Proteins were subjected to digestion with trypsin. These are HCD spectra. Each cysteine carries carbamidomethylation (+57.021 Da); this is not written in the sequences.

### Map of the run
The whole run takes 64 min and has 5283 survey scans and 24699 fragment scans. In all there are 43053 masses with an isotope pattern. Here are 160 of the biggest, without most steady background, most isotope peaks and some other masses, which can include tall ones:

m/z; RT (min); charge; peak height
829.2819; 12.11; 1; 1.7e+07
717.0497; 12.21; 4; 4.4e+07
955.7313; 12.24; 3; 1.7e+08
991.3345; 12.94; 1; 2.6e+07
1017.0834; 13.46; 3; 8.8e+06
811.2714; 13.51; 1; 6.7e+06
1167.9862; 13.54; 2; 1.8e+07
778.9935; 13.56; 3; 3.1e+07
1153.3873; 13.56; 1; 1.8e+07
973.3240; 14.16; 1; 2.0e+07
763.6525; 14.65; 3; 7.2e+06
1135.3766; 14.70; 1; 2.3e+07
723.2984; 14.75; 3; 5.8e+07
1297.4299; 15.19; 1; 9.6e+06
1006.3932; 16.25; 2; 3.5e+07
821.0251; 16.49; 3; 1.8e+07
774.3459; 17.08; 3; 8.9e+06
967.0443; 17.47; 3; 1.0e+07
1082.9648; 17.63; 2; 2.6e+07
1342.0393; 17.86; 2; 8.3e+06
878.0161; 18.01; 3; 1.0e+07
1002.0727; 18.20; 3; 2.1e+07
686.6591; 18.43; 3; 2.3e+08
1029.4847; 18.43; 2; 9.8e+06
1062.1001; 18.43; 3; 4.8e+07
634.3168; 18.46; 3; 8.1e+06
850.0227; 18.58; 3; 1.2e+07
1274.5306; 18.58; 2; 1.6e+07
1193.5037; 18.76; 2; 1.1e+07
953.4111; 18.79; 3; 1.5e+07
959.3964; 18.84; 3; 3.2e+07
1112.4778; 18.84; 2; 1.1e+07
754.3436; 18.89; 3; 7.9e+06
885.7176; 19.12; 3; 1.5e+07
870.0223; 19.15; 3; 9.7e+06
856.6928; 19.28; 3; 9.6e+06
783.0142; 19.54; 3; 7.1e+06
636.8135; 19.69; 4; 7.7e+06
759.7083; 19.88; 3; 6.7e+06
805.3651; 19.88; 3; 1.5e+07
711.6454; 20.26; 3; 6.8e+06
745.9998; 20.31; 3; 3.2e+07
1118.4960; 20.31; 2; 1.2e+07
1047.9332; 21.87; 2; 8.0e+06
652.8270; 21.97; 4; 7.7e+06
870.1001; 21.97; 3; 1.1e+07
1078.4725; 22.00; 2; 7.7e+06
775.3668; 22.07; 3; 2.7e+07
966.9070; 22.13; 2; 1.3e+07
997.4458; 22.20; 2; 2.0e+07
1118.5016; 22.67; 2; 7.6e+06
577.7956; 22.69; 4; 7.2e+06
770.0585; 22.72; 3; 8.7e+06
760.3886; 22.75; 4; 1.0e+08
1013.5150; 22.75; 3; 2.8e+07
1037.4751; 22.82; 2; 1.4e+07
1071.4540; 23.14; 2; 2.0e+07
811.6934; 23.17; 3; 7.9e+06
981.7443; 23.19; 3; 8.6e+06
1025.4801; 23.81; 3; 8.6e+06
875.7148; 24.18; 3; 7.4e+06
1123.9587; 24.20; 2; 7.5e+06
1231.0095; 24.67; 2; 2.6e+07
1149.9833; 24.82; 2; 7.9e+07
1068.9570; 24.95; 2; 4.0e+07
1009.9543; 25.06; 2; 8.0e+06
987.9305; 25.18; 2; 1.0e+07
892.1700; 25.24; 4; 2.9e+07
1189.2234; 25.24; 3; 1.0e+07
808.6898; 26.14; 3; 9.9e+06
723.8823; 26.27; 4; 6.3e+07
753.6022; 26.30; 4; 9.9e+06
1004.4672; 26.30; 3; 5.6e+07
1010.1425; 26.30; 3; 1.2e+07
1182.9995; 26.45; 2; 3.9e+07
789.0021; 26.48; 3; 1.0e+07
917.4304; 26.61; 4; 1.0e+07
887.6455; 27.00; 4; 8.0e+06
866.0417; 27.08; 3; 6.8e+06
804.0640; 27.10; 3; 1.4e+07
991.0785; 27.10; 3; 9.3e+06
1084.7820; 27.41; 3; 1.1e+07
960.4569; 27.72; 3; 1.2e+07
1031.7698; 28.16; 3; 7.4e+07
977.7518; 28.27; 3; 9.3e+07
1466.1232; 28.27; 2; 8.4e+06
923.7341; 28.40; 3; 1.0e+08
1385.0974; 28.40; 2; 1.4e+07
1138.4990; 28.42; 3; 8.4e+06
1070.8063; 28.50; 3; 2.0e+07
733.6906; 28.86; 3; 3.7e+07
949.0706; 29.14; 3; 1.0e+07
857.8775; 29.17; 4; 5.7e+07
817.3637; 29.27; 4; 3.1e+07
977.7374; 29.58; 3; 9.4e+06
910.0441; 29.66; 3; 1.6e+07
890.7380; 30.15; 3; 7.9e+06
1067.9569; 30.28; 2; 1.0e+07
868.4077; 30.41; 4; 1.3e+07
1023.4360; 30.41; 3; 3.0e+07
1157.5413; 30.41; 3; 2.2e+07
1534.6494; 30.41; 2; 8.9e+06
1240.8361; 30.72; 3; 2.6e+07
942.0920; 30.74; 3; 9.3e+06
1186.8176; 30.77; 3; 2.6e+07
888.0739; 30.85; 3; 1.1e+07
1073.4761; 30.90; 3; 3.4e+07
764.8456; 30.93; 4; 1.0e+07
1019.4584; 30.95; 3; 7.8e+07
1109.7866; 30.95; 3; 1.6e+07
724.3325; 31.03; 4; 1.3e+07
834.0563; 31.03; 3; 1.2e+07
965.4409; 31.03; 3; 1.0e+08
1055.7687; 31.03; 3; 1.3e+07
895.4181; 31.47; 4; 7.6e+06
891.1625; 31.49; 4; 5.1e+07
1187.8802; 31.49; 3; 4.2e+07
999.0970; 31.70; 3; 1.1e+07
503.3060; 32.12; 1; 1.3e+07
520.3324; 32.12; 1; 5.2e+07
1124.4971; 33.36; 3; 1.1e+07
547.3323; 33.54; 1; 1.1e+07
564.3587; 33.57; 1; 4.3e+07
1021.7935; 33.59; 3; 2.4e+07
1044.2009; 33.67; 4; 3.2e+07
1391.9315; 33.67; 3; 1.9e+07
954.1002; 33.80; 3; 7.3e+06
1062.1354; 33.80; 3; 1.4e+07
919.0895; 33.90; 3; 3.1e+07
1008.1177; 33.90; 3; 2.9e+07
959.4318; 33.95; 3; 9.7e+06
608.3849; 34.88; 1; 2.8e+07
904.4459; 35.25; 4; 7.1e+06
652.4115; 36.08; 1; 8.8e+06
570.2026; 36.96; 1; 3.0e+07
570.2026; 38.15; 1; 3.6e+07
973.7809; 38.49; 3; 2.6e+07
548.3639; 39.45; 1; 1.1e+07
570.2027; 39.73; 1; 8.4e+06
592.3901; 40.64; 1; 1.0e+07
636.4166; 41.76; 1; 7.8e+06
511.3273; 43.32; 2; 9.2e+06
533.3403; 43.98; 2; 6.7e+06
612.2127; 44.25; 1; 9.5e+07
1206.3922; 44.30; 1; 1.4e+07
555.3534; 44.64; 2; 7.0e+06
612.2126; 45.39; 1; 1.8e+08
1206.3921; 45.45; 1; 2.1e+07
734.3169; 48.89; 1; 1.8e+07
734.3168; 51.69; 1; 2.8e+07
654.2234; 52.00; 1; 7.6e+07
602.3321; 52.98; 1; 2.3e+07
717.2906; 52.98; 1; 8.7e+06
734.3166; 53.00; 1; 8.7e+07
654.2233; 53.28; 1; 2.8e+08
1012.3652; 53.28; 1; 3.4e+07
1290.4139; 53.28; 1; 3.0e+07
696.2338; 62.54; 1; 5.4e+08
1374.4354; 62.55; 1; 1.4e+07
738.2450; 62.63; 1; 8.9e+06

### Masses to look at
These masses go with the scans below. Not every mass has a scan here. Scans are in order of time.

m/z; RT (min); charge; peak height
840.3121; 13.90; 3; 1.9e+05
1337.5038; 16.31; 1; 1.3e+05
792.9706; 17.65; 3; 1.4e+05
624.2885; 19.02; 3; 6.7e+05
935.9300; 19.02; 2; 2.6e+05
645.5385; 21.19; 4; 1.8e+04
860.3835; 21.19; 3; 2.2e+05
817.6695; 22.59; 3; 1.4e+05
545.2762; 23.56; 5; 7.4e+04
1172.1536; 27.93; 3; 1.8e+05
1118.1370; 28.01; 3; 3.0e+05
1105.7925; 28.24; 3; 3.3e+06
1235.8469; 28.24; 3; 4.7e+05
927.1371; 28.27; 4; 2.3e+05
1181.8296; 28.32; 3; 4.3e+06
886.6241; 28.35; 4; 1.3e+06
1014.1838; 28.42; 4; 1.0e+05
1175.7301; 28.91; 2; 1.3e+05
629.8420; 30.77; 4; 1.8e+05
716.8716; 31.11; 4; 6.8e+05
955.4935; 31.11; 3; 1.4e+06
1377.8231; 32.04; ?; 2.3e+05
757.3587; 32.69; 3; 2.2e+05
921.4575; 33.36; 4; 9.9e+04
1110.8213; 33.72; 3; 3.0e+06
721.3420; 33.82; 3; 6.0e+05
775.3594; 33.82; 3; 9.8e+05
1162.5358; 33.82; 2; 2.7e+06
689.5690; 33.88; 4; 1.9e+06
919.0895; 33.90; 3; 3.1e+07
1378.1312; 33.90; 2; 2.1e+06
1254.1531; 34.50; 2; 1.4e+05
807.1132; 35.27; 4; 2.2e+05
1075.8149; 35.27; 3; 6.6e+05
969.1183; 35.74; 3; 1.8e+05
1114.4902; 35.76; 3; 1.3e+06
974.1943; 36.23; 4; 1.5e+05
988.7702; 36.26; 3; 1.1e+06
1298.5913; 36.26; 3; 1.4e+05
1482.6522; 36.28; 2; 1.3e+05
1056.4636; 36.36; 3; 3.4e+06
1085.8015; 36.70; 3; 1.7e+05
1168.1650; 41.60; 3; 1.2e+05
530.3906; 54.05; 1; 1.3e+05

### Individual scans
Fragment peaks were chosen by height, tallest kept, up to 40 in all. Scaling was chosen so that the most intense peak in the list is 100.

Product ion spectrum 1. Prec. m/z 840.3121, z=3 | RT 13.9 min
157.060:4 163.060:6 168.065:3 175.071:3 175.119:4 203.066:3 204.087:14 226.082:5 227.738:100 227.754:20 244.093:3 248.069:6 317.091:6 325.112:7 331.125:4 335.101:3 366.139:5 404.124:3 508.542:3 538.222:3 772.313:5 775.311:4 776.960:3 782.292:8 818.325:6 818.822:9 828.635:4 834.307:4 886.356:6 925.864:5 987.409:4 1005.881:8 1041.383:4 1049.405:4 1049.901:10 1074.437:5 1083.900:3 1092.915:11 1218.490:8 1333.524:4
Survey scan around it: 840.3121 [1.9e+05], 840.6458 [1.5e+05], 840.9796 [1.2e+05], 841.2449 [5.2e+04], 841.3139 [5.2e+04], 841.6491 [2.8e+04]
Peak labels: 175.119 is y1 +R, 772.313 is y6, 886.356 is y7 +N, 987.409 is y8 +T, 1074.437 is y9 +S, 1218.490 is y11 +GS, 1333.524 is y12 +D, 818.325 is y16(2+), 925.864 is y18(2+) +SQ, 1005.881 is y19(2+) +C, 1049.405 is y20(2+) +S, 1092.915 is y21(2+) +S, 782.292 is y22(3+) +C, 175.071 is b2 +SS, 335.101 is b3 +C, 1083.900 is y21-H2O(2+), 157.060 is b2-H2O, 317.091 is b3-H2O, 404.124 is b4-H2O, 834.307 is p-H2O(3+), 244.093 is internal ADG, 331.125 is internal GSAD, 818.822 is y16(2+)+i, 1049.901 is y20(2+)+i
Possible peptides: {"SSCSSCSQSGSADGSSTNGCNHER": "99%"}

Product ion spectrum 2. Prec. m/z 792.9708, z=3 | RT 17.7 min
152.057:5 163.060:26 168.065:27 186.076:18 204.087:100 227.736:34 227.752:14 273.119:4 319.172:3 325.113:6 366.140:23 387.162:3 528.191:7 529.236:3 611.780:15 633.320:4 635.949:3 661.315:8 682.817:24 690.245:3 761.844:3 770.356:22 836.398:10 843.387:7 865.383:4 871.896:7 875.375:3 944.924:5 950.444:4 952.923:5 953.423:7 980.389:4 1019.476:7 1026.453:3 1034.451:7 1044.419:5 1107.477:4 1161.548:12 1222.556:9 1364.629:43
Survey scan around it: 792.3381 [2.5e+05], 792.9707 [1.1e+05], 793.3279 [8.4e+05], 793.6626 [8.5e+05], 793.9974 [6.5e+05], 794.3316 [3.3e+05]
Peak labels: 319.172 is y3 +GSR, 980.389 is y19(2+), 1044.419 is y20(2+) +Q, 528.191 is y10-NH3(2+)
Possible peptides: {"ECQGGSERPCSGNGYCSGDGSR": "60%"}

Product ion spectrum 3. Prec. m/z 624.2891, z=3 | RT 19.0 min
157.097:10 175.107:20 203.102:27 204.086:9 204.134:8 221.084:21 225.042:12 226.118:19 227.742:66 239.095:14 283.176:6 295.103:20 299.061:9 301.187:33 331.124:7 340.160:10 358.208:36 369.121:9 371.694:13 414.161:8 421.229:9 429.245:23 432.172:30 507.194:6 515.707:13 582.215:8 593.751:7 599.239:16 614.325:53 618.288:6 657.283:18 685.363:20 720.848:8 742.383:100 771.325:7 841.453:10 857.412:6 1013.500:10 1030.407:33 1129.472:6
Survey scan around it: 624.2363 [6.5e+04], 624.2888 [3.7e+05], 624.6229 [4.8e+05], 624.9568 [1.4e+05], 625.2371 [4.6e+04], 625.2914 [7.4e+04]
Peak labels: 204.134 is y2 +GK, 301.187 is y3 +P, 358.208 is y4 +G, 429.245 is y5 +A, 614.325 is y7 +GQ, 685.363 is y8 +A, 742.383 is y9 +G, 371.694 is y9(2+), 841.453 is y10 +V, 421.229 is y10(2+), 1013.500 is y12 +GD, 203.102 is b2 +TT, 432.172 is b5 +GGD, 657.283 is b7 +PQ, 771.325 is b8 +N, 1030.407 is b11 +SGD, 1129.472 is b12 +V, 283.176 is y3-H2O, 414.161 is b5-H2O, 175.107 is a2, 618.288 is p-H2O(3+), 157.097 is internal VG, 226.118 is internal PQ, 331.124 is internal TGGD, 340.160 is internal PQN, 599.239 is internal PQNSGD
Possible peptides: {"TTGGDPQNSGDVGAGQAGPGK": "99%"}

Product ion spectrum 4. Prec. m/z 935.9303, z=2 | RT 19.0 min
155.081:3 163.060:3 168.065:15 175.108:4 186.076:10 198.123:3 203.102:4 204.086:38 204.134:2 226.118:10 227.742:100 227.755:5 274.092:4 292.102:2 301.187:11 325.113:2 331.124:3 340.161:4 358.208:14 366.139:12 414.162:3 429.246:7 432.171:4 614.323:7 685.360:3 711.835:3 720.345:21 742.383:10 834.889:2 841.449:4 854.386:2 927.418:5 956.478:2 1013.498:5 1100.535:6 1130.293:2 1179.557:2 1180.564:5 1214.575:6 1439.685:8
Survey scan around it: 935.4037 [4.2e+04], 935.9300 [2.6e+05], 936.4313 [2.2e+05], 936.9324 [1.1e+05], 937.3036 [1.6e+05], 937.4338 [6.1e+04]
Same neutral mass as scan 3, at another charge and at about the same time. Shared peaks include that scan's y3, y4, y5, y7, y8, y9, y10 and y12.
Peak labels: 204.134 is y2 +GK, 301.187 is y3 +P, 358.208 is y4 +G, 429.246 is y5 +A, 614.323 is y7 +GQ, 685.360 is y8 +A, 742.383 is y9 +G, 841.449 is y10 +V, 956.478 is y11 +D, 1013.498 is y12 +G, 1100.535 is y13 +S, 1214.575 is y14 +N, 1439.685 is y16 +PQ, 720.345 is y16(2+), 834.889 is y19(2+) +GGD, 203.102 is b2 +TT, 432.171 is b5 +GGD, 711.835 is y16-NH3(2+), 414.162 is b5-H2O, 175.108 is a2, 927.418 is p-NH3(2+), 226.118 is internal AGP, 331.124 is internal TGGD, 340.161 is internal PQN
Possible peptides: {"TTGGDPQNSGDVGAGQAGPGK": "99%"}

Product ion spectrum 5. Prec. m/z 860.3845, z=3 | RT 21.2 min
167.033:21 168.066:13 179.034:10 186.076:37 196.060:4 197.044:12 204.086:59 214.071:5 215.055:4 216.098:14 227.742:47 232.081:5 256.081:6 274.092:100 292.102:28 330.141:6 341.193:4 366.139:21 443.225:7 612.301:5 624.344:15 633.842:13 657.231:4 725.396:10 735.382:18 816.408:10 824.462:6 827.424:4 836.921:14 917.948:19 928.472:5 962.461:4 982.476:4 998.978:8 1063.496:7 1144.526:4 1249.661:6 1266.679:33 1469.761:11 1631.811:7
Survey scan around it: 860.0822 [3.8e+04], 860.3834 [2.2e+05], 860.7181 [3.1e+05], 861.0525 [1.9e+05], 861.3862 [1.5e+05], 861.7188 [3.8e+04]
Peak labels: 341.193 is y3 +GHK, 624.344 is y6 +PSV, 725.396 is y7 +T, 824.462 is y8 +V, 216.098 is b2 +NT, 330.141 is b3 +N, 443.225 is b4 +L, 827.424 is b8, 168.066 is HexNAc-2H2O, 186.076 is HexNAc-H2O, 204.086 is HexNAc, 274.092 is NeuAc-H2O, 292.102 is NeuAc, 366.139 is HexHexNAc, 633.842 is Y0(2+), 657.231 is HexHexNAcNeuAc, 735.382 is Y1(2+), 1266.679 is Y0, 1469.761 is Y1
Possible peptides: {"NTNLVTPSVGHK plus O-linked sugar of composition HexNAc2Hex2NeuAc2 (+1312.455 Da), site not determined": "90%"}

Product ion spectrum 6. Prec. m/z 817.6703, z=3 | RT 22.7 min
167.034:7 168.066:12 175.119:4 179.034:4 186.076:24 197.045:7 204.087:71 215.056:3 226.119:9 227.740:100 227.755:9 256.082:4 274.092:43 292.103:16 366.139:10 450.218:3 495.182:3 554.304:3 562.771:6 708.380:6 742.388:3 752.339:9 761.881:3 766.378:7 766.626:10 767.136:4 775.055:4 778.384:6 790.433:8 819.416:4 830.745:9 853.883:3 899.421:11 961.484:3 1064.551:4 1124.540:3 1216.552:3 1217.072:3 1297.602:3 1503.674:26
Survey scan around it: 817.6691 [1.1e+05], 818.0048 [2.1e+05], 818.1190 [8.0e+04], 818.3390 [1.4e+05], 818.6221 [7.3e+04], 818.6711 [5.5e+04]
Peak labels: none made
Possible peptides: no peptide assigned

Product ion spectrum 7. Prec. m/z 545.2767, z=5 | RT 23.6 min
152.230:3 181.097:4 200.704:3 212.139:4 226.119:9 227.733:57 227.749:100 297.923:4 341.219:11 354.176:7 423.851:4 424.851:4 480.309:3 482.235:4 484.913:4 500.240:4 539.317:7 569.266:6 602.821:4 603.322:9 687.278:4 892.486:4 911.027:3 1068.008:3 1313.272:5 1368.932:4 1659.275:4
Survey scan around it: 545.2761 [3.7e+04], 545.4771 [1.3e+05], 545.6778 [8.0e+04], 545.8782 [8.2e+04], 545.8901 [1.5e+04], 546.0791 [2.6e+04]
Peak labels: 341.219 is y3 +PPK, 539.317 is y5 +PT, 892.486 is y8 +PQQ, 602.821 is y11(2+) +PSQ, 500.240 is b6, 354.176 is b5-H2O, 482.235 is b6-H2O, 569.266 is b7-H2O
Possible peptides: {"GSGVAQSPQQQPPQQPSQPQQPTPPK": "60%"}

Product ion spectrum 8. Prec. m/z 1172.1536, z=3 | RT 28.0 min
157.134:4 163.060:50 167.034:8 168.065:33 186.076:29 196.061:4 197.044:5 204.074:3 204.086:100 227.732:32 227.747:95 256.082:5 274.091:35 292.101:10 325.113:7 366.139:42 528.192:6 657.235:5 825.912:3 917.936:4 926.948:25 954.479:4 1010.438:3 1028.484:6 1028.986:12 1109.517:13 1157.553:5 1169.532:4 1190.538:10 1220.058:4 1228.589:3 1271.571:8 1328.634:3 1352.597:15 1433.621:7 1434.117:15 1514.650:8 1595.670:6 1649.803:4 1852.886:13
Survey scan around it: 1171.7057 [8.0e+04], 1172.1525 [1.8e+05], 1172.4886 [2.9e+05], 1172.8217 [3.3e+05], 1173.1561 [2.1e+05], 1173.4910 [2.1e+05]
Peak labels: none made
Possible peptides: none found

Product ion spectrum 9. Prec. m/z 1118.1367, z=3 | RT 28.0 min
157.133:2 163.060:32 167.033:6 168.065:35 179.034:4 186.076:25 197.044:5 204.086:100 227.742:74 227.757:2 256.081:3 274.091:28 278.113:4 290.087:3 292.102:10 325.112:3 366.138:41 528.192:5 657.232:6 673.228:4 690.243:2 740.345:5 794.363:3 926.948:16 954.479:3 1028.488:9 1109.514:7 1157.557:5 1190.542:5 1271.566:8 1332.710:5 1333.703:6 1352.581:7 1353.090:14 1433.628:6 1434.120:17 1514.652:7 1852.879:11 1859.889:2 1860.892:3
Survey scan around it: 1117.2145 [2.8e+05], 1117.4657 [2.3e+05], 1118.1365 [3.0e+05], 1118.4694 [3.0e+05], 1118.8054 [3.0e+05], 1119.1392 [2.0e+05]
Peak labels: none made
Possible peptides: not identified

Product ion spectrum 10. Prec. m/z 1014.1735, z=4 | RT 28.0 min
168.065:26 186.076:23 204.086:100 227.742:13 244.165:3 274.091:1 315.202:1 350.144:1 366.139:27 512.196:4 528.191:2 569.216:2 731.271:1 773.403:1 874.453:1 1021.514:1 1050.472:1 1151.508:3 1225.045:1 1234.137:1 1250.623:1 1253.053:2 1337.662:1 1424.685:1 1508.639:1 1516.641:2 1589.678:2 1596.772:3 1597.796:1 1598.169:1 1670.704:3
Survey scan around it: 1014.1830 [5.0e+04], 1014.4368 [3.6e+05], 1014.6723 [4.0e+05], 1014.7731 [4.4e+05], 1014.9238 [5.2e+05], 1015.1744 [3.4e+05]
Peak labels: 244.165 is y2 +PK, 315.202 is y3 +A, 773.403 is y7, 874.453 is y8 +T, 1021.514 is y9 +F, 1250.623 is y11 +TQ, 1337.662 is y12 +S, 1424.685 is y13 +S, 168.065 is HexNAc-2H2O, 186.076 is HexNAc-H2O, 204.086 is HexNAc, 274.091 is NeuAc-H2O, 366.139 is HexHexNAc, 528.191 is Hex2HexNAc, 1151.508 is Y1(2+), 1253.053 is Y2(2+)
Possible peptides: {"GTNESDASSTQFTTEIDAPK, glycosylated (about 1955 Da of glycan, composition uncertain)": "90%"}

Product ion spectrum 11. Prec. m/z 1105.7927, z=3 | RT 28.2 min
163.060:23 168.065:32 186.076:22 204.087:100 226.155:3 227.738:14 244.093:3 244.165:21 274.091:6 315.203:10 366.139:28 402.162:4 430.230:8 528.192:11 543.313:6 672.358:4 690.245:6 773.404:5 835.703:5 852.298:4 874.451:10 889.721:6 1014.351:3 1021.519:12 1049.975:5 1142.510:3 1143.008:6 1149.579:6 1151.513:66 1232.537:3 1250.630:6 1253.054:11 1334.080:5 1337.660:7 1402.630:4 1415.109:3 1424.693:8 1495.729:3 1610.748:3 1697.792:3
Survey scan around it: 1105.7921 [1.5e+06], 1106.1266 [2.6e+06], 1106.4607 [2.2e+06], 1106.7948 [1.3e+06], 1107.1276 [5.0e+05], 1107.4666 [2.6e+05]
Peak labels: 244.165 is y2 +PK, 315.203 is y3 +A, 430.230 is y4 +D, 543.313 is y5 +I, 672.358 is y6 +E, 773.404 is y7 +T, 874.451 is y8 +T, 1021.519 is y9 +F, 1149.579 is y10 +Q, 1250.630 is y11 +T, 1337.660 is y12 +S, 1424.693 is y13 +S, 1495.729 is y14 +A, 1610.748 is y15 +D, 1697.792 is y16 +S, 402.162 is b4, 226.155 is y2-H2O, 168.065 is HexNAc-2H2O, 186.076 is HexNAc-H2O, 204.087 is HexNAc, 366.139 is HexHexNAc, 528.192 is Hex2HexNAc, 835.703 is Y2(3+), 889.721 is Y3(3+), 1049.975 is Y0(2+), 1151.513 is Y1(2+), 1253.054 is Y2(2+), 1334.080 is Y3(2+), 1415.109 is Y4(2+), 244.093 is internal NE
Possible peptides: {"GTNESDASSTQFTTEIDAPK plus an N-glycan near 1216 Da; its composition is open": "90%"}

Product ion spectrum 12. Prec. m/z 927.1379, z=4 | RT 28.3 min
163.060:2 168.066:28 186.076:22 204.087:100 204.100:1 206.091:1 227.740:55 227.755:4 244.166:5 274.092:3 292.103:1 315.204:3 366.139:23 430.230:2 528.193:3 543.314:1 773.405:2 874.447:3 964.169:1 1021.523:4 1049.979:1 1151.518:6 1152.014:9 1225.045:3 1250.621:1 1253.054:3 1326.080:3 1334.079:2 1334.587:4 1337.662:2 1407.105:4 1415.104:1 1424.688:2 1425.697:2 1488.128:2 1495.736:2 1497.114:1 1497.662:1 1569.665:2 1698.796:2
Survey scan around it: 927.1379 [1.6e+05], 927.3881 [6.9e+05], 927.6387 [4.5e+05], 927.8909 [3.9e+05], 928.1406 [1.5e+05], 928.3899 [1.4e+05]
Peak labels: 244.166 is y2 +PK, 315.204 is y3 +A, 430.230 is y4 +D, 543.314 is y5 +I, 773.405 is y7 +TE, 874.447 is y8 +T, 1021.523 is y9 +F, 1250.621 is y11 +TQ, 1337.662 is y12 +S, 1424.688 is y13 +S, 1495.736 is y14 +A, 168.066 is HexNAc-2H2O, 186.076 is HexNAc-H2O, 204.087 is HexNAc, 366.139 is HexHexNAc, 528.193 is Hex2HexNAc, 1049.979 is Y0(2+), 1151.518 is Y1(2+), 1253.054 is Y2(2+), 1326.080 is Y2+Fuc(2+), 1334.079 is Y3(2+), 1415.104 is Y4(2+), 1152.014 is Y1(2+)+i, 1334.587 is Y3(2+)+i, 1425.697 is y13+i
Possible peptides: {"GTNESDASSTQFTTEIDAPK carrying about 1607 Da of N-glycan of unsettled composition": "90%"}

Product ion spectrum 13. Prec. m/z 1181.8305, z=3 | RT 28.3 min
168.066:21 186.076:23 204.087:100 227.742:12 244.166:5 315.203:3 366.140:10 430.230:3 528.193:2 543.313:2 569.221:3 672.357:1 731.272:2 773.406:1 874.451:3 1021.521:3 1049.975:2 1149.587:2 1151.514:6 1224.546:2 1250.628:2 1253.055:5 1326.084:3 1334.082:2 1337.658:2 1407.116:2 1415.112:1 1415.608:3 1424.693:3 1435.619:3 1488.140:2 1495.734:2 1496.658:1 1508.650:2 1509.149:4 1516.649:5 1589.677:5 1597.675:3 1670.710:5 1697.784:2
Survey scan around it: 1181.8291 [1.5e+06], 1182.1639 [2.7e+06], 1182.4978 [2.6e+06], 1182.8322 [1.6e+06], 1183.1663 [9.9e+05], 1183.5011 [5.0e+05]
Peak labels: 244.166 is y2 +PK, 315.203 is y3 +A, 430.230 is y4 +D, 543.313 is y5 +I, 672.357 is y6 +E, 773.406 is y7 +T, 874.451 is y8 +T, 1021.521 is y9 +F, 1149.587 is y10 +Q, 1250.628 is y11 +T, 1337.658 is y12 +S, 1424.693 is y13 +S, 1495.734 is y14 +A, 1697.784 is y16 +SD, 168.066 is HexNAc-2H2O, 186.076 is HexNAc-H2O, 204.087 is HexNAc, 366.140 is HexHexNAc, 528.193 is Hex2HexNAc, 1049.975 is Y0(2+), 1151.514 is Y1(2+), 1224.546 is Y1+Fuc(2+), 1253.055 is Y2(2+), 1326.084 is Y2+Fuc(2+), 1334.082 is Y3(2+), 1415.112 is Y4(2+), 1415.608 is Y4(2+)+i
Possible peptides: {"GTN[Glycan:HexNAc4Hex3Fuc1]ESDASSTQFTTEIDAPK": "90%"}

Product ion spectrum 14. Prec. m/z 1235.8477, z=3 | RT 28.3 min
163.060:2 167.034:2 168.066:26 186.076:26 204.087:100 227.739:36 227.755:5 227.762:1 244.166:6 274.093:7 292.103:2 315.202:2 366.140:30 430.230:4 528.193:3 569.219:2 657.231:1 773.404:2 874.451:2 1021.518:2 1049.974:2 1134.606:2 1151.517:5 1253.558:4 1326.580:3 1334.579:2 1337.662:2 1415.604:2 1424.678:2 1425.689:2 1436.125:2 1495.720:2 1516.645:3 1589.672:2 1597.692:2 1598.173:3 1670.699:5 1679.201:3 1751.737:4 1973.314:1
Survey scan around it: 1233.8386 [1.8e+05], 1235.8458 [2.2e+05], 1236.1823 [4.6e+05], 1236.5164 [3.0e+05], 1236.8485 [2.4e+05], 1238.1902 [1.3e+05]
Peak labels: 244.166 is y2 +PK, 315.202 is y3 +A, 430.230 is y4 +D, 773.404 is y7 +TEI, 874.451 is y8 +T, 1021.518 is y9 +F, 1337.662 is y12 +STQ, 1424.678 is y13 +S, 1495.720 is y14 +A, 168.066 is HexNAc-2H2O, 186.076 is HexNAc-H2O, 204.087 is HexNAc, 366.140 is HexHexNAc, 528.193 is Hex2HexNAc, 1049.974 is Y0(2+), 1151.517 is Y1(2+), 1425.689 is y13+i
Possible peptides: {"GTNESDASSTQFTTEIDAPK plus an N-glycan near 1607 Da; its composition is open": "90%"}

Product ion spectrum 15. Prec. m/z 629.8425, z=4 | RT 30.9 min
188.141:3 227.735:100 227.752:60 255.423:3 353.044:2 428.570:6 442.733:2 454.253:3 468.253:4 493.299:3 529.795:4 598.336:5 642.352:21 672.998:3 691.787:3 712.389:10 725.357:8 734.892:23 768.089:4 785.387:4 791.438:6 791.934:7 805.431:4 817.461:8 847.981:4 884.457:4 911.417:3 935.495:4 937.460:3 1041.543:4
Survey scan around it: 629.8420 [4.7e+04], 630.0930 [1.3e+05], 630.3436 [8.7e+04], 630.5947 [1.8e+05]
Peak labels: 805.431 is y8, 529.795 is y10(2+) +PR, 642.352 is y12(2+) +PQ, 428.570 is y12(3+), 734.892 is y14(2+) +GQ, 791.438 is y15(2+) +L, 847.981 is y16(2+) +L, 725.357 is b8, 935.495 is b10 +PL, 791.934 is y15(2+)+i
Possible peptides: {"SPGQGQLGPLLGQPQPRPPPQGGPR": "90%"}

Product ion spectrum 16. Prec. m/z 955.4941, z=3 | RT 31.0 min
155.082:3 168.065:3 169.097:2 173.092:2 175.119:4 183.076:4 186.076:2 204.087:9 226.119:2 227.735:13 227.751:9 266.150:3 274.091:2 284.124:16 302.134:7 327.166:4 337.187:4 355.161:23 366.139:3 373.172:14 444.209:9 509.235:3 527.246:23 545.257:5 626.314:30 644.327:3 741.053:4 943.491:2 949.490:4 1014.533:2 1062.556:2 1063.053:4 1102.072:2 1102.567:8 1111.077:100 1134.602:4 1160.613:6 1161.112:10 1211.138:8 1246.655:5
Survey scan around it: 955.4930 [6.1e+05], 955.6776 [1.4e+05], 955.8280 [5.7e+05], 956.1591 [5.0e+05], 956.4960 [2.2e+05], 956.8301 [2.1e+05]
Peak labels: 175.119 is y1 +R, 1062.556 is y22(2+), 1111.077 is y23(2+) +P, 1160.613 is y24(2+) +V, 1211.138 is y25(2+) +T, 1246.655 is y26(2+) +A, 302.134 is b3 +[Acetyl]-SAT, 373.172 is b4 +A, 444.209 is b5 +A, 545.257 is b6 +T, 644.327 is b7 +V, 1134.602 is y10-NH3, 1102.072 is y23-H2O(2+), 1102.567 is y23-NH3(2+), 183.076 is b2-H2O, 284.124 is b3-H2O, 355.161 is b4-H2O, 527.246 is b6-H2O, 626.314 is b7-H2O, 173.092 is a2, 949.490 is p-H2O(3+), 155.082 is internal GP, 169.097 is internal PA, 226.119 is internal PAG, 266.150 is internal PPA, 337.187 is internal PPAA, 1063.053 is y22(2+)+i, 1161.112 is y24(2+)+i
Possible peptides: {"[Acetyl]-SATAATVPPAAPAGEGGPPAPPPNLTSNRR": "60%"}

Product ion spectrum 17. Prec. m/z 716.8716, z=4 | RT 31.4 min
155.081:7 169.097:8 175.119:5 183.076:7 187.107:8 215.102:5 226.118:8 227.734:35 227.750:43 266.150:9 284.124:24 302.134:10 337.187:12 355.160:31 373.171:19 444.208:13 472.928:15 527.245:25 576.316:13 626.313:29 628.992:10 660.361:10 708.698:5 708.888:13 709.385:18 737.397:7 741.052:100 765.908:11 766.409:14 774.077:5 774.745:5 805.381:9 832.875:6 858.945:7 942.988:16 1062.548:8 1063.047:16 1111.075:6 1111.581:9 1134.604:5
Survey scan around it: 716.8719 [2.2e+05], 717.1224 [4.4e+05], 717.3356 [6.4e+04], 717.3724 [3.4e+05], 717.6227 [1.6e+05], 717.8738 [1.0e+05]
Peak labels: 175.119 is y1 +R, 576.316 is y10(2+), 660.361 is y12(2+) +PA, 708.888 is y13(2+) +P, 472.928 is y13(3+), 737.397 is y14(2+) +G, 765.908 is y15(2+) +G, 858.945 is y17(2+) +GE, 942.988 is y19(2+) +PA, 628.992 is y19(3+), 1062.548 is y22(2+) +PAA, 708.698 is y22(3+), 1111.075 is y23(2+) +P, 741.052 is y23(3+), 774.077 is y24(3+) +V, 302.134 is b3 +[Acetyl]-SAT, 373.171 is b4 +A, 444.208 is b5 +A, 1134.604 is y10-NH3, 183.076 is b2-H2O, 284.124 is b3-H2O, 355.160 is b4-H2O, 527.245 is b6-H2O, 626.313 is b7-H2O, 155.081 is internal GP, 169.097 is internal PA, 226.118 is internal PAG, 266.150 is internal PPA, 337.187 is internal PPAA, 709.385 is y13(2+)+i, 766.409 is y15(2+)+i, 1063.047 is y22(2+)+i, 1111.581 is y23(2+)+i
Possible peptides: {"[Acetyl]-SATAATVPPAAPAGEGGPPAPPPNLTSNRR": "90%"}

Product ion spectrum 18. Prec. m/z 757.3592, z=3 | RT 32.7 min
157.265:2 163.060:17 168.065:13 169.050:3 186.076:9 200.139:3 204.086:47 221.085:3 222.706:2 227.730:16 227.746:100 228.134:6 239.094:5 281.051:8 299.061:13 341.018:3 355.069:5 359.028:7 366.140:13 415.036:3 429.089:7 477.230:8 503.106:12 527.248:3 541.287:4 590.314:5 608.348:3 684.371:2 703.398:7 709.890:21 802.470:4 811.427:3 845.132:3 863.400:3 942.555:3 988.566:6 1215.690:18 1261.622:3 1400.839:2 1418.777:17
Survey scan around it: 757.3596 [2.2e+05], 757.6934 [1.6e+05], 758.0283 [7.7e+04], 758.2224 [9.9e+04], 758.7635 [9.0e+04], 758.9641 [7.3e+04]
Peak labels: 477.230 is y5, 590.314 is y6 +L, 703.398 is y7 +I, 802.470 is y8 +V, 988.566 is y10 +SV, 228.134 is b2 +NL, 200.139 is a2, 168.065 is HexNAc-2H2O, 186.076 is HexNAc-H2O, 204.086 is HexNAc, 366.140 is HexHexNAc, 541.287 is Y2(3+), 608.348 is Y0(2+), 709.890 is Y1(2+), 811.427 is Y2(2+), 1215.690 is Y0, 1418.777 is Y1
Possible peptides: {"N[Glycan:HexNAc2Hex4]LSVVILGASDK": "90%"}

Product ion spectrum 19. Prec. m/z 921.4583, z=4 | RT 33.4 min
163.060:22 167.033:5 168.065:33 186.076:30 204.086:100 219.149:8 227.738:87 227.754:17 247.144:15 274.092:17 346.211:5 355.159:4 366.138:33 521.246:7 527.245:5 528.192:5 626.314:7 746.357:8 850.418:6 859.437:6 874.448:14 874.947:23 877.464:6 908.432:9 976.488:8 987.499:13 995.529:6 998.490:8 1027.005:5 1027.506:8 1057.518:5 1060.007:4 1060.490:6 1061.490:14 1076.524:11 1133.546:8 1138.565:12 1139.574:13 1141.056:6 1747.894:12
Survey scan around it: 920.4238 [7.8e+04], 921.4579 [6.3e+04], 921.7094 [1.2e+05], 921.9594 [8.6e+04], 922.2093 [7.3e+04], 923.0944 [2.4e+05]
Peak labels: 908.432 is y8, 1076.524 is y10 +PA, 1133.546 is y11 +G, 850.418 is y18(2+), 998.490 is y21(2+) +PAQ, 1027.005 is y22(2+) +G, 521.246 is b6, 746.357 is b9 +PGA, 859.437 is b10 +L, 987.499 is b11 +Q, 1027.506 is y22(2+)+i
Possible peptides: {"HGAPSAPGALQPLTSSSAGPAQPGNVAGAGPAPTEGFTEK": "90%"}

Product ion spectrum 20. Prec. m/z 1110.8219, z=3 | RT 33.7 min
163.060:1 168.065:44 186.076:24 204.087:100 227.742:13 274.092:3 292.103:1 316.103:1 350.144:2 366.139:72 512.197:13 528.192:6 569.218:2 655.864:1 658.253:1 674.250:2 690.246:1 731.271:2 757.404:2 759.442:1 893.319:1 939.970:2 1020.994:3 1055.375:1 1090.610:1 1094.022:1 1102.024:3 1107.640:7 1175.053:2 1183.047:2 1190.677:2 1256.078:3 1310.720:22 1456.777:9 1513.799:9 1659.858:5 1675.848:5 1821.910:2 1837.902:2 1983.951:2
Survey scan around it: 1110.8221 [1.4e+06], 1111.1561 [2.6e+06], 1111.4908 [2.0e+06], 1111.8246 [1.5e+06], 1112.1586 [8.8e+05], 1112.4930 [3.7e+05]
Peak labels: none made
Possible peptides: unknown

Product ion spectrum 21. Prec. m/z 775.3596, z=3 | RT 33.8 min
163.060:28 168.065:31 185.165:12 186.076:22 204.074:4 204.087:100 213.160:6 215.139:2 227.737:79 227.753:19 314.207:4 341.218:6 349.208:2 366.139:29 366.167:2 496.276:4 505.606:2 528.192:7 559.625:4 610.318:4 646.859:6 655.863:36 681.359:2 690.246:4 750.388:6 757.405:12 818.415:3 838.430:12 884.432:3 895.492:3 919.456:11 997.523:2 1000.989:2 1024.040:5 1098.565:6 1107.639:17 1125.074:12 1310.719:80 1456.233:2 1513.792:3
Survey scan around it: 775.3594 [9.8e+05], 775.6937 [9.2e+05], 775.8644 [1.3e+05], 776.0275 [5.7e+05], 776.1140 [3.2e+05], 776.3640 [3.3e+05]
Peak labels: 349.208 is y3 +TTK, 496.276 is y4 +F, 610.318 is y5 +N, 681.359 is y6 +A, 895.492 is y8 +TL, 213.160 is b2 +VL, 314.207 is b3 +T, 185.165 is a2, 168.065 is HexNAc-2H2O, 186.076 is HexNAc-H2O, 204.087 is HexNAc, 366.139 is HexHexNAc, 528.192 is Hex2HexNAc, 655.863 is Y1(2+), 757.405 is Y2(2+), 838.430 is Y3(2+), 919.456 is Y4(2+), 1107.639 is Y0, 1310.719 is Y1, 1513.792 is Y2, 215.139 is internal LT
Possible peptides: {"VLTLAN[Glycan:HexNAc2Hex5]FTTK": "90%"}

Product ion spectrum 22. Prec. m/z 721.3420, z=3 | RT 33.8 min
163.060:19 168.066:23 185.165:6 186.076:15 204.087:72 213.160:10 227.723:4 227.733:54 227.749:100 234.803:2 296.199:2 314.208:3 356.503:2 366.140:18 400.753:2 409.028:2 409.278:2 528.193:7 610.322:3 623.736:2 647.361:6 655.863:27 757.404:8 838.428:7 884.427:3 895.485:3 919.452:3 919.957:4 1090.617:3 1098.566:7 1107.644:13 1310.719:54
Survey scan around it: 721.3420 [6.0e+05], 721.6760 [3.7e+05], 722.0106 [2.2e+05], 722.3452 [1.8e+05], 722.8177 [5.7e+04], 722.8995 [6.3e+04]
Peak labels: 610.322 is y5, 895.485 is y8 +TLA, 213.160 is b2 +VL, 314.208 is b3 +T, 296.199 is b3-H2O, 409.278 is b4-H2O, 185.165 is a2, 168.066 is HexNAc-2H2O, 186.076 is HexNAc-H2O, 204.087 is HexNAc, 366.140 is HexHexNAc, 528.193 is Hex2HexNAc, 655.863 is Y1(2+), 757.404 is Y2(2+), 838.428 is Y3(2+), 919.452 is Y4(2+), 1107.644 is Y0, 1310.719 is Y1, 919.957 is Y4(2+)+i
Possible peptides: {"VLTLAN[Glycan:HexNAc2Hex4]FTTK": "90%"}

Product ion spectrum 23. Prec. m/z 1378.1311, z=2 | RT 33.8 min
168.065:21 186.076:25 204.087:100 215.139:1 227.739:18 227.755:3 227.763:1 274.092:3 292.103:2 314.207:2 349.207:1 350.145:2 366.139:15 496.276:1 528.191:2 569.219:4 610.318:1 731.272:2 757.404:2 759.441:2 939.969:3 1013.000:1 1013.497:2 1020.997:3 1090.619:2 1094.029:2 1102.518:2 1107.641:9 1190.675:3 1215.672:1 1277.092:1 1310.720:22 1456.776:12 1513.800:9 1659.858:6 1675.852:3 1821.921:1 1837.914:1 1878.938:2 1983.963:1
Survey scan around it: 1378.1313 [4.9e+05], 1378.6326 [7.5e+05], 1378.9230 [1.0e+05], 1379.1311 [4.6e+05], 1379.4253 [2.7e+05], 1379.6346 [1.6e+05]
Peak labels: 349.207 is y3 +TTK, 496.276 is y4 +F, 610.318 is y5 +N, 314.207 is b3 +VLT, 759.441 is b7, 168.065 is HexNAc-2H2O, 186.076 is HexNAc-H2O, 204.087 is HexNAc, 366.139 is HexHexNAc, 528.191 is Hex2HexNAc, 757.404 is Y2(2+), 1107.641 is Y0, 1310.720 is Y1, 1456.776 is Y1+Fuc, 1513.800 is Y2, 1659.858 is Y2+Fuc, 1675.852 is Y3, 1837.914 is Y4, 215.139 is internal LT
Possible peptides: {"VLTLANFTTK, glycosylated (about 1648 Da of glycan, composition uncertain)": "90%"}

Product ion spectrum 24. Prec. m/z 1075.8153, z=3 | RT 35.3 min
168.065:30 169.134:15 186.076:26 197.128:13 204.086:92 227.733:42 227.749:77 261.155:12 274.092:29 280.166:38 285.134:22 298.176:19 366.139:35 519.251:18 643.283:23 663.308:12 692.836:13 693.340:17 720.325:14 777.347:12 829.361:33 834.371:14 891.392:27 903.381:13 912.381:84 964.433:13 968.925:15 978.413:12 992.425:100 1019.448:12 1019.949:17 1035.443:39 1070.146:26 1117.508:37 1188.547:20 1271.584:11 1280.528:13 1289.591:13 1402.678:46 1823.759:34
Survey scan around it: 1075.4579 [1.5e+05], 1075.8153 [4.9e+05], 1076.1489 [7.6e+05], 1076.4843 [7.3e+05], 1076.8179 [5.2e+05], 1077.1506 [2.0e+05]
Peak labels: 261.155 is y3 +GGK, 519.251 is y7, 663.308 is y9 +GS, 720.325 is y10 +G, 777.347 is y11 +G, 834.371 is y12 +G, 891.392 is y13 +G, 1035.443 is y15 +GS, 1280.528 is y18 +GGM, 1823.759 is y25, 912.381 is y25(2+), 968.925 is y26(2+) +L, 1019.448 is y27(2+) +T, 1117.508 is y29(2+) +PV, 285.134 is b2 +HF, 643.283 is b5 +TEQ, 829.361 is b6 +W, 992.425 is b7 +Y, 1188.547 is b9 +PV, 1289.591 is b10 +T, 1402.678 is b11 +L, 903.381 is y25-H2O(2+), 1271.584 is b10-H2O, 692.836 is b11-H2O(2+), 964.433 is a7, 1070.146 is p-NH3(3+), 169.134 is internal PV-CO, 197.128 is internal PV, 280.166 is internal PVT-H2O, 298.176 is internal PVT, 693.340 is b11-H2O(2+)+i, 1019.949 is y27(2+)+i
Possible peptides: {"HFTEQWYPVTLPTGSGGSGGMGSGGGGGSGGGSGGK": "90%"}

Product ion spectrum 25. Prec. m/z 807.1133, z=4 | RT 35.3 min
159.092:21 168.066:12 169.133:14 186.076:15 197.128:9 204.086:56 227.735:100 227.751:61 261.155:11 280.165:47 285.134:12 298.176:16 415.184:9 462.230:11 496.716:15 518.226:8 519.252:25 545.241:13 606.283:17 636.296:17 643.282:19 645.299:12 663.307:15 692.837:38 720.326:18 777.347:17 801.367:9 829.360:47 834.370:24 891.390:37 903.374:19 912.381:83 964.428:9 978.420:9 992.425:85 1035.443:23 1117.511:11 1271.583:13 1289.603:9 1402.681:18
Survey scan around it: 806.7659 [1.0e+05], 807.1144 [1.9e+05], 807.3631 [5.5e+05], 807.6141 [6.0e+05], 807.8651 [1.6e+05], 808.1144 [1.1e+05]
The same neutral mass as scan 24, at another charge and at about the same time. Recurring here: that scan's y9, y10, y11, y12, y13, y15, y25(2+) and y29(2+).
Peak labels: 261.155 is y3 +GGK, 462.230 is y6 +GGS, 519.252 is y7 +G, 606.283 is y8 +S, 663.307 is y9 +G, 720.326 is y10 +G, 777.347 is y11 +G, 834.370 is y12 +G, 891.390 is y13 +G, 978.420 is y14 +S, 1035.443 is y15 +G, 518.226 is y15(2+), 912.381 is y25(2+), 1117.511 is y29(2+), 285.134 is b2 +HF, 643.282 is b5 +TEQ, 829.360 is b6 +W, 415.184 is b6(2+), 992.425 is b7 +Y, 496.716 is b7(2+), 545.241 is b8(2+) +P, 1289.603 is b10 +VT, 645.299 is b10(2+), 1402.681 is b11 +L, 903.374 is y25-H2O(2+), 1271.583 is b10-H2O, 636.296 is b10-H2O(2+), 692.837 is b11-H2O(2+), 801.367 is a6, 964.428 is a7, 169.133 is internal PV-CO, 197.128 is internal PV, 280.165 is internal PVT-H2O, 298.176 is internal PVT, 159.092 is immonium W
Possible peptides: {"HFTEQWYPVTLPTGSGGSGGMGSGGGGGSGGGSGGK": "99%"}

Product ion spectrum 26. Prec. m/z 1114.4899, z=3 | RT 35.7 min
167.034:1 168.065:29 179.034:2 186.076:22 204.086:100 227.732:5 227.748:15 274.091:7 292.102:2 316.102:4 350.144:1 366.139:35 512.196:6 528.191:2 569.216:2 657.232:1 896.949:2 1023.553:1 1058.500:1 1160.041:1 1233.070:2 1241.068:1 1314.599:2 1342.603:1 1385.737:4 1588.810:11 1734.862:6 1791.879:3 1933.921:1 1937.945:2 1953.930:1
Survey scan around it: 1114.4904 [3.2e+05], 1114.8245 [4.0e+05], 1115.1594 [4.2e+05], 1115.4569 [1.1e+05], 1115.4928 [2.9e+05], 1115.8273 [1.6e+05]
Peak labels: none made
Possible peptides: unknown

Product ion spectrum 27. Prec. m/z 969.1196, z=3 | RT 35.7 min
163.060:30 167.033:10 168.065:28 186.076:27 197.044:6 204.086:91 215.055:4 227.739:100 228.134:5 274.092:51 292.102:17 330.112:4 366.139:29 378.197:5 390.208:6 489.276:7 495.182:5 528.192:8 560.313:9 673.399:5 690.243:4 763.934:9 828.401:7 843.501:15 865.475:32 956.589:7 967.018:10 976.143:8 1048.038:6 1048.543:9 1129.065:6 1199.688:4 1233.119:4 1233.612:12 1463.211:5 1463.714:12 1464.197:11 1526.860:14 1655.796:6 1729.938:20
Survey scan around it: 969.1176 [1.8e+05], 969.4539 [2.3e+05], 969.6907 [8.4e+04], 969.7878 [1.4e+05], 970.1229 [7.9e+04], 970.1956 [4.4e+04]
Peak labels: 390.208 is y3 +NTR, 489.276 is y4 +V, 560.313 is y5 +A, 673.399 is y6 +L, 843.501 is y8 +GL, 956.589 is y9 +L, 228.134 is b2 +NL, 168.065 is HexNAc-2H2O, 186.076 is HexNAc-H2O, 204.086 is HexNAc, 366.139 is HexHexNAc, 528.192 is Hex2HexNAc, 763.934 is Y0(2+), 865.475 is Y1(2+), 967.018 is Y2(2+), 1048.038 is Y3(2+), 1129.065 is Y4(2+), 1526.860 is Y0, 1729.938 is Y1, 1048.543 is Y3(2+)+i
Possible peptides: {"NLTNQLGLLAVNTR plus an N-glycan near 1378 Da; its composition is open": "90%"}

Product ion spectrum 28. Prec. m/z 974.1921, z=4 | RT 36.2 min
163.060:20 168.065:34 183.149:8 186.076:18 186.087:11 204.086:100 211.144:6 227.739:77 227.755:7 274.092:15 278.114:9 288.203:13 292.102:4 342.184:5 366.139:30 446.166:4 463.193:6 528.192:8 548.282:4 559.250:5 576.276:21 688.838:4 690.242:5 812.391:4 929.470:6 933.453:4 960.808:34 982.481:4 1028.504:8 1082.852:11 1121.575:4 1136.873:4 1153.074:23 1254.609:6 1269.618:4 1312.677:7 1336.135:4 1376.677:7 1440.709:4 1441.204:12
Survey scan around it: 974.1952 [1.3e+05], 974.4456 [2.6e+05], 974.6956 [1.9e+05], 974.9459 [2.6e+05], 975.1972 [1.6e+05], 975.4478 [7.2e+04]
Peak labels: 288.203 is y2 +LR, 186.087 is b2 +AN, 463.193 is b4 +YN, 576.276 is b5 +L, 446.166 is b4-NH3, 559.250 is b5-NH3, 548.282 is a5, 168.065 is HexNAc-2H2O, 186.076 is HexNAc-H2O, 204.086 is HexNAc, 366.139 is HexHexNAc, 528.192 is Hex2HexNAc, 960.808 is Y1(3+), 1028.504 is Y2(3+), 1440.709 is Y1(2+), 183.149 is internal LP-CO, 211.144 is internal LP, 278.114 is internal NY, 342.184 is internal PIM, 1441.204 is Y1(2+)+i
Possible peptides: {"ANYNLPIMVTDSGKPPM[Oxidation]TNITDLR plus an N-glycan near 1216 Da; its composition is open": "90%"}

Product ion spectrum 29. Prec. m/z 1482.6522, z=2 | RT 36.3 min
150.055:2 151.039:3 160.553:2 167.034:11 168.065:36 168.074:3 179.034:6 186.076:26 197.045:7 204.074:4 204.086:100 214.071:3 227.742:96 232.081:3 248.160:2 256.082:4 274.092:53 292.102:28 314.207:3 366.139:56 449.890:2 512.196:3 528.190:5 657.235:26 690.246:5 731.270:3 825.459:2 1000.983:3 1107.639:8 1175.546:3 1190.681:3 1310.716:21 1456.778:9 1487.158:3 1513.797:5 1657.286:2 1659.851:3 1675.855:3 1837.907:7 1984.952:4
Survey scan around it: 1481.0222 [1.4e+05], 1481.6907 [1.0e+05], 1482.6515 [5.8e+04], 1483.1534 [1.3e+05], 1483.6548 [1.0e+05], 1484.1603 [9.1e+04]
Peak labels: 248.160 is y2 +TK, 314.207 is b3 +VLT, 168.065 is HexNAc-2H2O, 186.076 is HexNAc-H2O, 204.086 is HexNAc, 274.092 is NeuAc-H2O, 292.102 is NeuAc, 366.139 is HexHexNAc, 512.196 is HexHexNAcFuc, 528.190 is Hex2HexNAc, 657.235 is HexHexNAcNeuAc, 1107.639 is Y0, 1310.716 is Y1, 1456.778 is Y1+Fuc, 1513.797 is Y2, 1659.851 is Y2+Fuc, 1675.855 is Y3, 1837.907 is Y4
Possible peptides: {"VLTLAN[Glycan:HexNAc3Hex5Fuc1NeuAc1]FTTK": "90%"}

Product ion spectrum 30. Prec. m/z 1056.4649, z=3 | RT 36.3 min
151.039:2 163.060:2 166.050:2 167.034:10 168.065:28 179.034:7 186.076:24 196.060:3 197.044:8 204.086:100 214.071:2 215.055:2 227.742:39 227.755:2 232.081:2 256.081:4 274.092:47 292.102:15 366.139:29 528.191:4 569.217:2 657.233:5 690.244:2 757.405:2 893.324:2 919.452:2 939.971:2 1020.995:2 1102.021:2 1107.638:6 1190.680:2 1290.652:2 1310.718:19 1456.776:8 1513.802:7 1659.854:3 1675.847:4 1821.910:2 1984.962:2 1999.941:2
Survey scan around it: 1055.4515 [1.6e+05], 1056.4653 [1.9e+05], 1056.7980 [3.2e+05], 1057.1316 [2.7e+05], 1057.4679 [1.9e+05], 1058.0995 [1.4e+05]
Peak labels: none made
Possible peptides: not identified

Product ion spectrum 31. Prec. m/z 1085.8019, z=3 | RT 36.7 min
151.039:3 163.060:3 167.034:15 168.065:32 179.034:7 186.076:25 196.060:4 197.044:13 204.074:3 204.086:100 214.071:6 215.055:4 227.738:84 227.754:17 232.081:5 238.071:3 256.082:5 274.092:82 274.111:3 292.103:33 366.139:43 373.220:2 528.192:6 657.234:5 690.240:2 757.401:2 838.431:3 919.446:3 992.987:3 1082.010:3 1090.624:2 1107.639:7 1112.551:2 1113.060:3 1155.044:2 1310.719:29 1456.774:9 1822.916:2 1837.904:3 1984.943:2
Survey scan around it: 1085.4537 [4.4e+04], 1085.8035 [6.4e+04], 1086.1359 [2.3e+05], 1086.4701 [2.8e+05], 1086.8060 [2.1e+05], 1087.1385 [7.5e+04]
Peak labels: none made
Possible peptides: not identified

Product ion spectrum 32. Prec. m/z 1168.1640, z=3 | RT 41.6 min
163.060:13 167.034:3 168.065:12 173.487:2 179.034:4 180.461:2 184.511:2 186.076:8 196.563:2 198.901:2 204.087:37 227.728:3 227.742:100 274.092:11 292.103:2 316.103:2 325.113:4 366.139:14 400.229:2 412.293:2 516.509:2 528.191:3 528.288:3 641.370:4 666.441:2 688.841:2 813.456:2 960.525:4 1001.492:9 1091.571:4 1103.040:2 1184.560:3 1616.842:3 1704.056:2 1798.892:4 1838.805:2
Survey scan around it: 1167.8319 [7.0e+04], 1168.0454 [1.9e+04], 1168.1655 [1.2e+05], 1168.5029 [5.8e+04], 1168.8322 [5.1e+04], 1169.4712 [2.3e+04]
Peak labels: 400.229 is y3 +PQR, 528.288 is y4 +Q, 641.370 is y5 +L, 813.456 is y7 +TA, 960.525 is y8 +F, 1091.571 is y9 +M, 168.065 is HexNAc-2H2O, 186.076 is HexNAc-H2O, 204.087 is HexNAc, 366.139 is HexHexNAc, 528.191 is Hex2HexNAc, 1001.492 is Y1(2+), 1798.892 is Y0
Possible peptides: {"NYSMIVMFTALQPQR, glycosylated (about 1703 Da of glycan, composition uncertain), taking the precursor as the M+1 isotope peak": "90%"}

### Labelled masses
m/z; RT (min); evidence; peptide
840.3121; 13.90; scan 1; SSCSSCSQSGSADGSSTNGCNHER
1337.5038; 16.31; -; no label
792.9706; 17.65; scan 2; ECQGGSERPCSGNGYCSGDGSR (uncertain)
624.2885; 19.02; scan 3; TTGGDPQNSGDVGAGQAGPGK
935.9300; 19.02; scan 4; TTGGDPQNSGDVGAGQAGPGK
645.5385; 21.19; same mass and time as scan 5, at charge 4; NTNLVTPSVGHK plus O-linked sugar of composition HexNAc2Hex2NeuAc2 (+1312.455 Da), site not determined
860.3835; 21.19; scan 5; NTNLVTPSVGHK plus O-linked sugar of composition HexNAc2Hex2NeuAc2 (+1312.455 Da), site not determined
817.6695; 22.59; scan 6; no label
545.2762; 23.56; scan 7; GSGVAQSPQQQPPQQPSQPQQPTPPK (uncertain)
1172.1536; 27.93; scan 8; no label
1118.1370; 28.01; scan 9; no label
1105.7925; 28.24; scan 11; GTNESDASSTQFTTEIDAPK carrying about 1216 Da of N-glycan of unsettled composition
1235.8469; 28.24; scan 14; GTNESDASSTQFTTEIDAPK with an N-glycan of about 1607 Da, composition not settled
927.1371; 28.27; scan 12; GTNESDASSTQFTTEIDAPK carrying about 1607 Da of N-glycan of unsettled composition
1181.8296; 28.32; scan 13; GTN[Glycan:HexNAc4Hex3Fuc1]ESDASSTQFTTEIDAPK
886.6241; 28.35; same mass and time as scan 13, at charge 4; GTN[Glycan:HexNAc4Hex3Fuc1]ESDASSTQFTTEIDAPK
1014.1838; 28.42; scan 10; GTNESDASSTQFTTEIDAPK, glycosylated (about 1955 Da of glycan, composition uncertain)
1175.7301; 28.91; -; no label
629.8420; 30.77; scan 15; SPGQGQLGPLLGQPQPRPPPQGGPR
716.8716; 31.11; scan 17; [Acetyl]-SATAATVPPAAPAGEGGPPAPPPNLTSNRR
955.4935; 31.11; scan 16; [Acetyl]-SATAATVPPAAPAGEGGPPAPPPNLTSNRR (uncertain)
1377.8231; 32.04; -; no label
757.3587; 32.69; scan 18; N[Glycan:HexNAc2Hex4]LSVVILGASDK
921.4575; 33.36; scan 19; HGAPSAPGALQPLTSSSAGPAQPGNVAGAGPAPTEGFTEK
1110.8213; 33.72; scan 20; no label
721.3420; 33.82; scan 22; VLTLAN[Glycan:HexNAc2Hex4]FTTK
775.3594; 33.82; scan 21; VLTLAN[Glycan:HexNAc2Hex5]FTTK
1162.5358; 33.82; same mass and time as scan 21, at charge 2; VLTLAN[Glycan:HexNAc2Hex5]FTTK
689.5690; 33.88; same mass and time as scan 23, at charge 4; VLTLANFTTK plus an N-glycan near 1648 Da; its composition is open
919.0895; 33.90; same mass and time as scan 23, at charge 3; VLTLANFTTK plus an N-glycan near 1648 Da; its composition is open
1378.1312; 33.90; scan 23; VLTLANFTTK carrying about 1648 Da of N-glycan of unsettled composition
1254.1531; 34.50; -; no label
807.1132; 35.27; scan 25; HFTEQWYPVTLPTGSGGSGGMGSGGGGGSGGGSGGK
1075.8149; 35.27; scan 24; HFTEQWYPVTLPTGSGGSGGMGSGGGGGSGGGSGGK
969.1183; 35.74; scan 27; NLTNQLGLLAVNTR, glycosylated (about 1378 Da of glycan, composition uncertain)
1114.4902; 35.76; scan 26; no label
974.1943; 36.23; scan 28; ANYNLPIMVTDSGKPPM[Oxidation]TNITDLR, glycosylated (about 1216 Da of glycan, composition uncertain)
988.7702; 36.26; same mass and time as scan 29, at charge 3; VLTLAN[Glycan:HexNAc3Hex5Fuc1NeuAc1]FTTK
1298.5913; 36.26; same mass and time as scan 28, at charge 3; ANYNLPIMVTDSGKPPM[Oxidation]TNITDLR carrying about 1216 Da of N-glycan of unsettled composition
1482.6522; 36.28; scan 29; VLTLAN[Glycan:HexNAc3Hex5Fuc1NeuAc1]FTTK
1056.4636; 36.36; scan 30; no label
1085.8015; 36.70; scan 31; no label
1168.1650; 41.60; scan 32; NYSMIVMFTALQPQR plus an N-glycan near 1703 Da; its composition is open, taking the precursor as the M+1 isotope peak
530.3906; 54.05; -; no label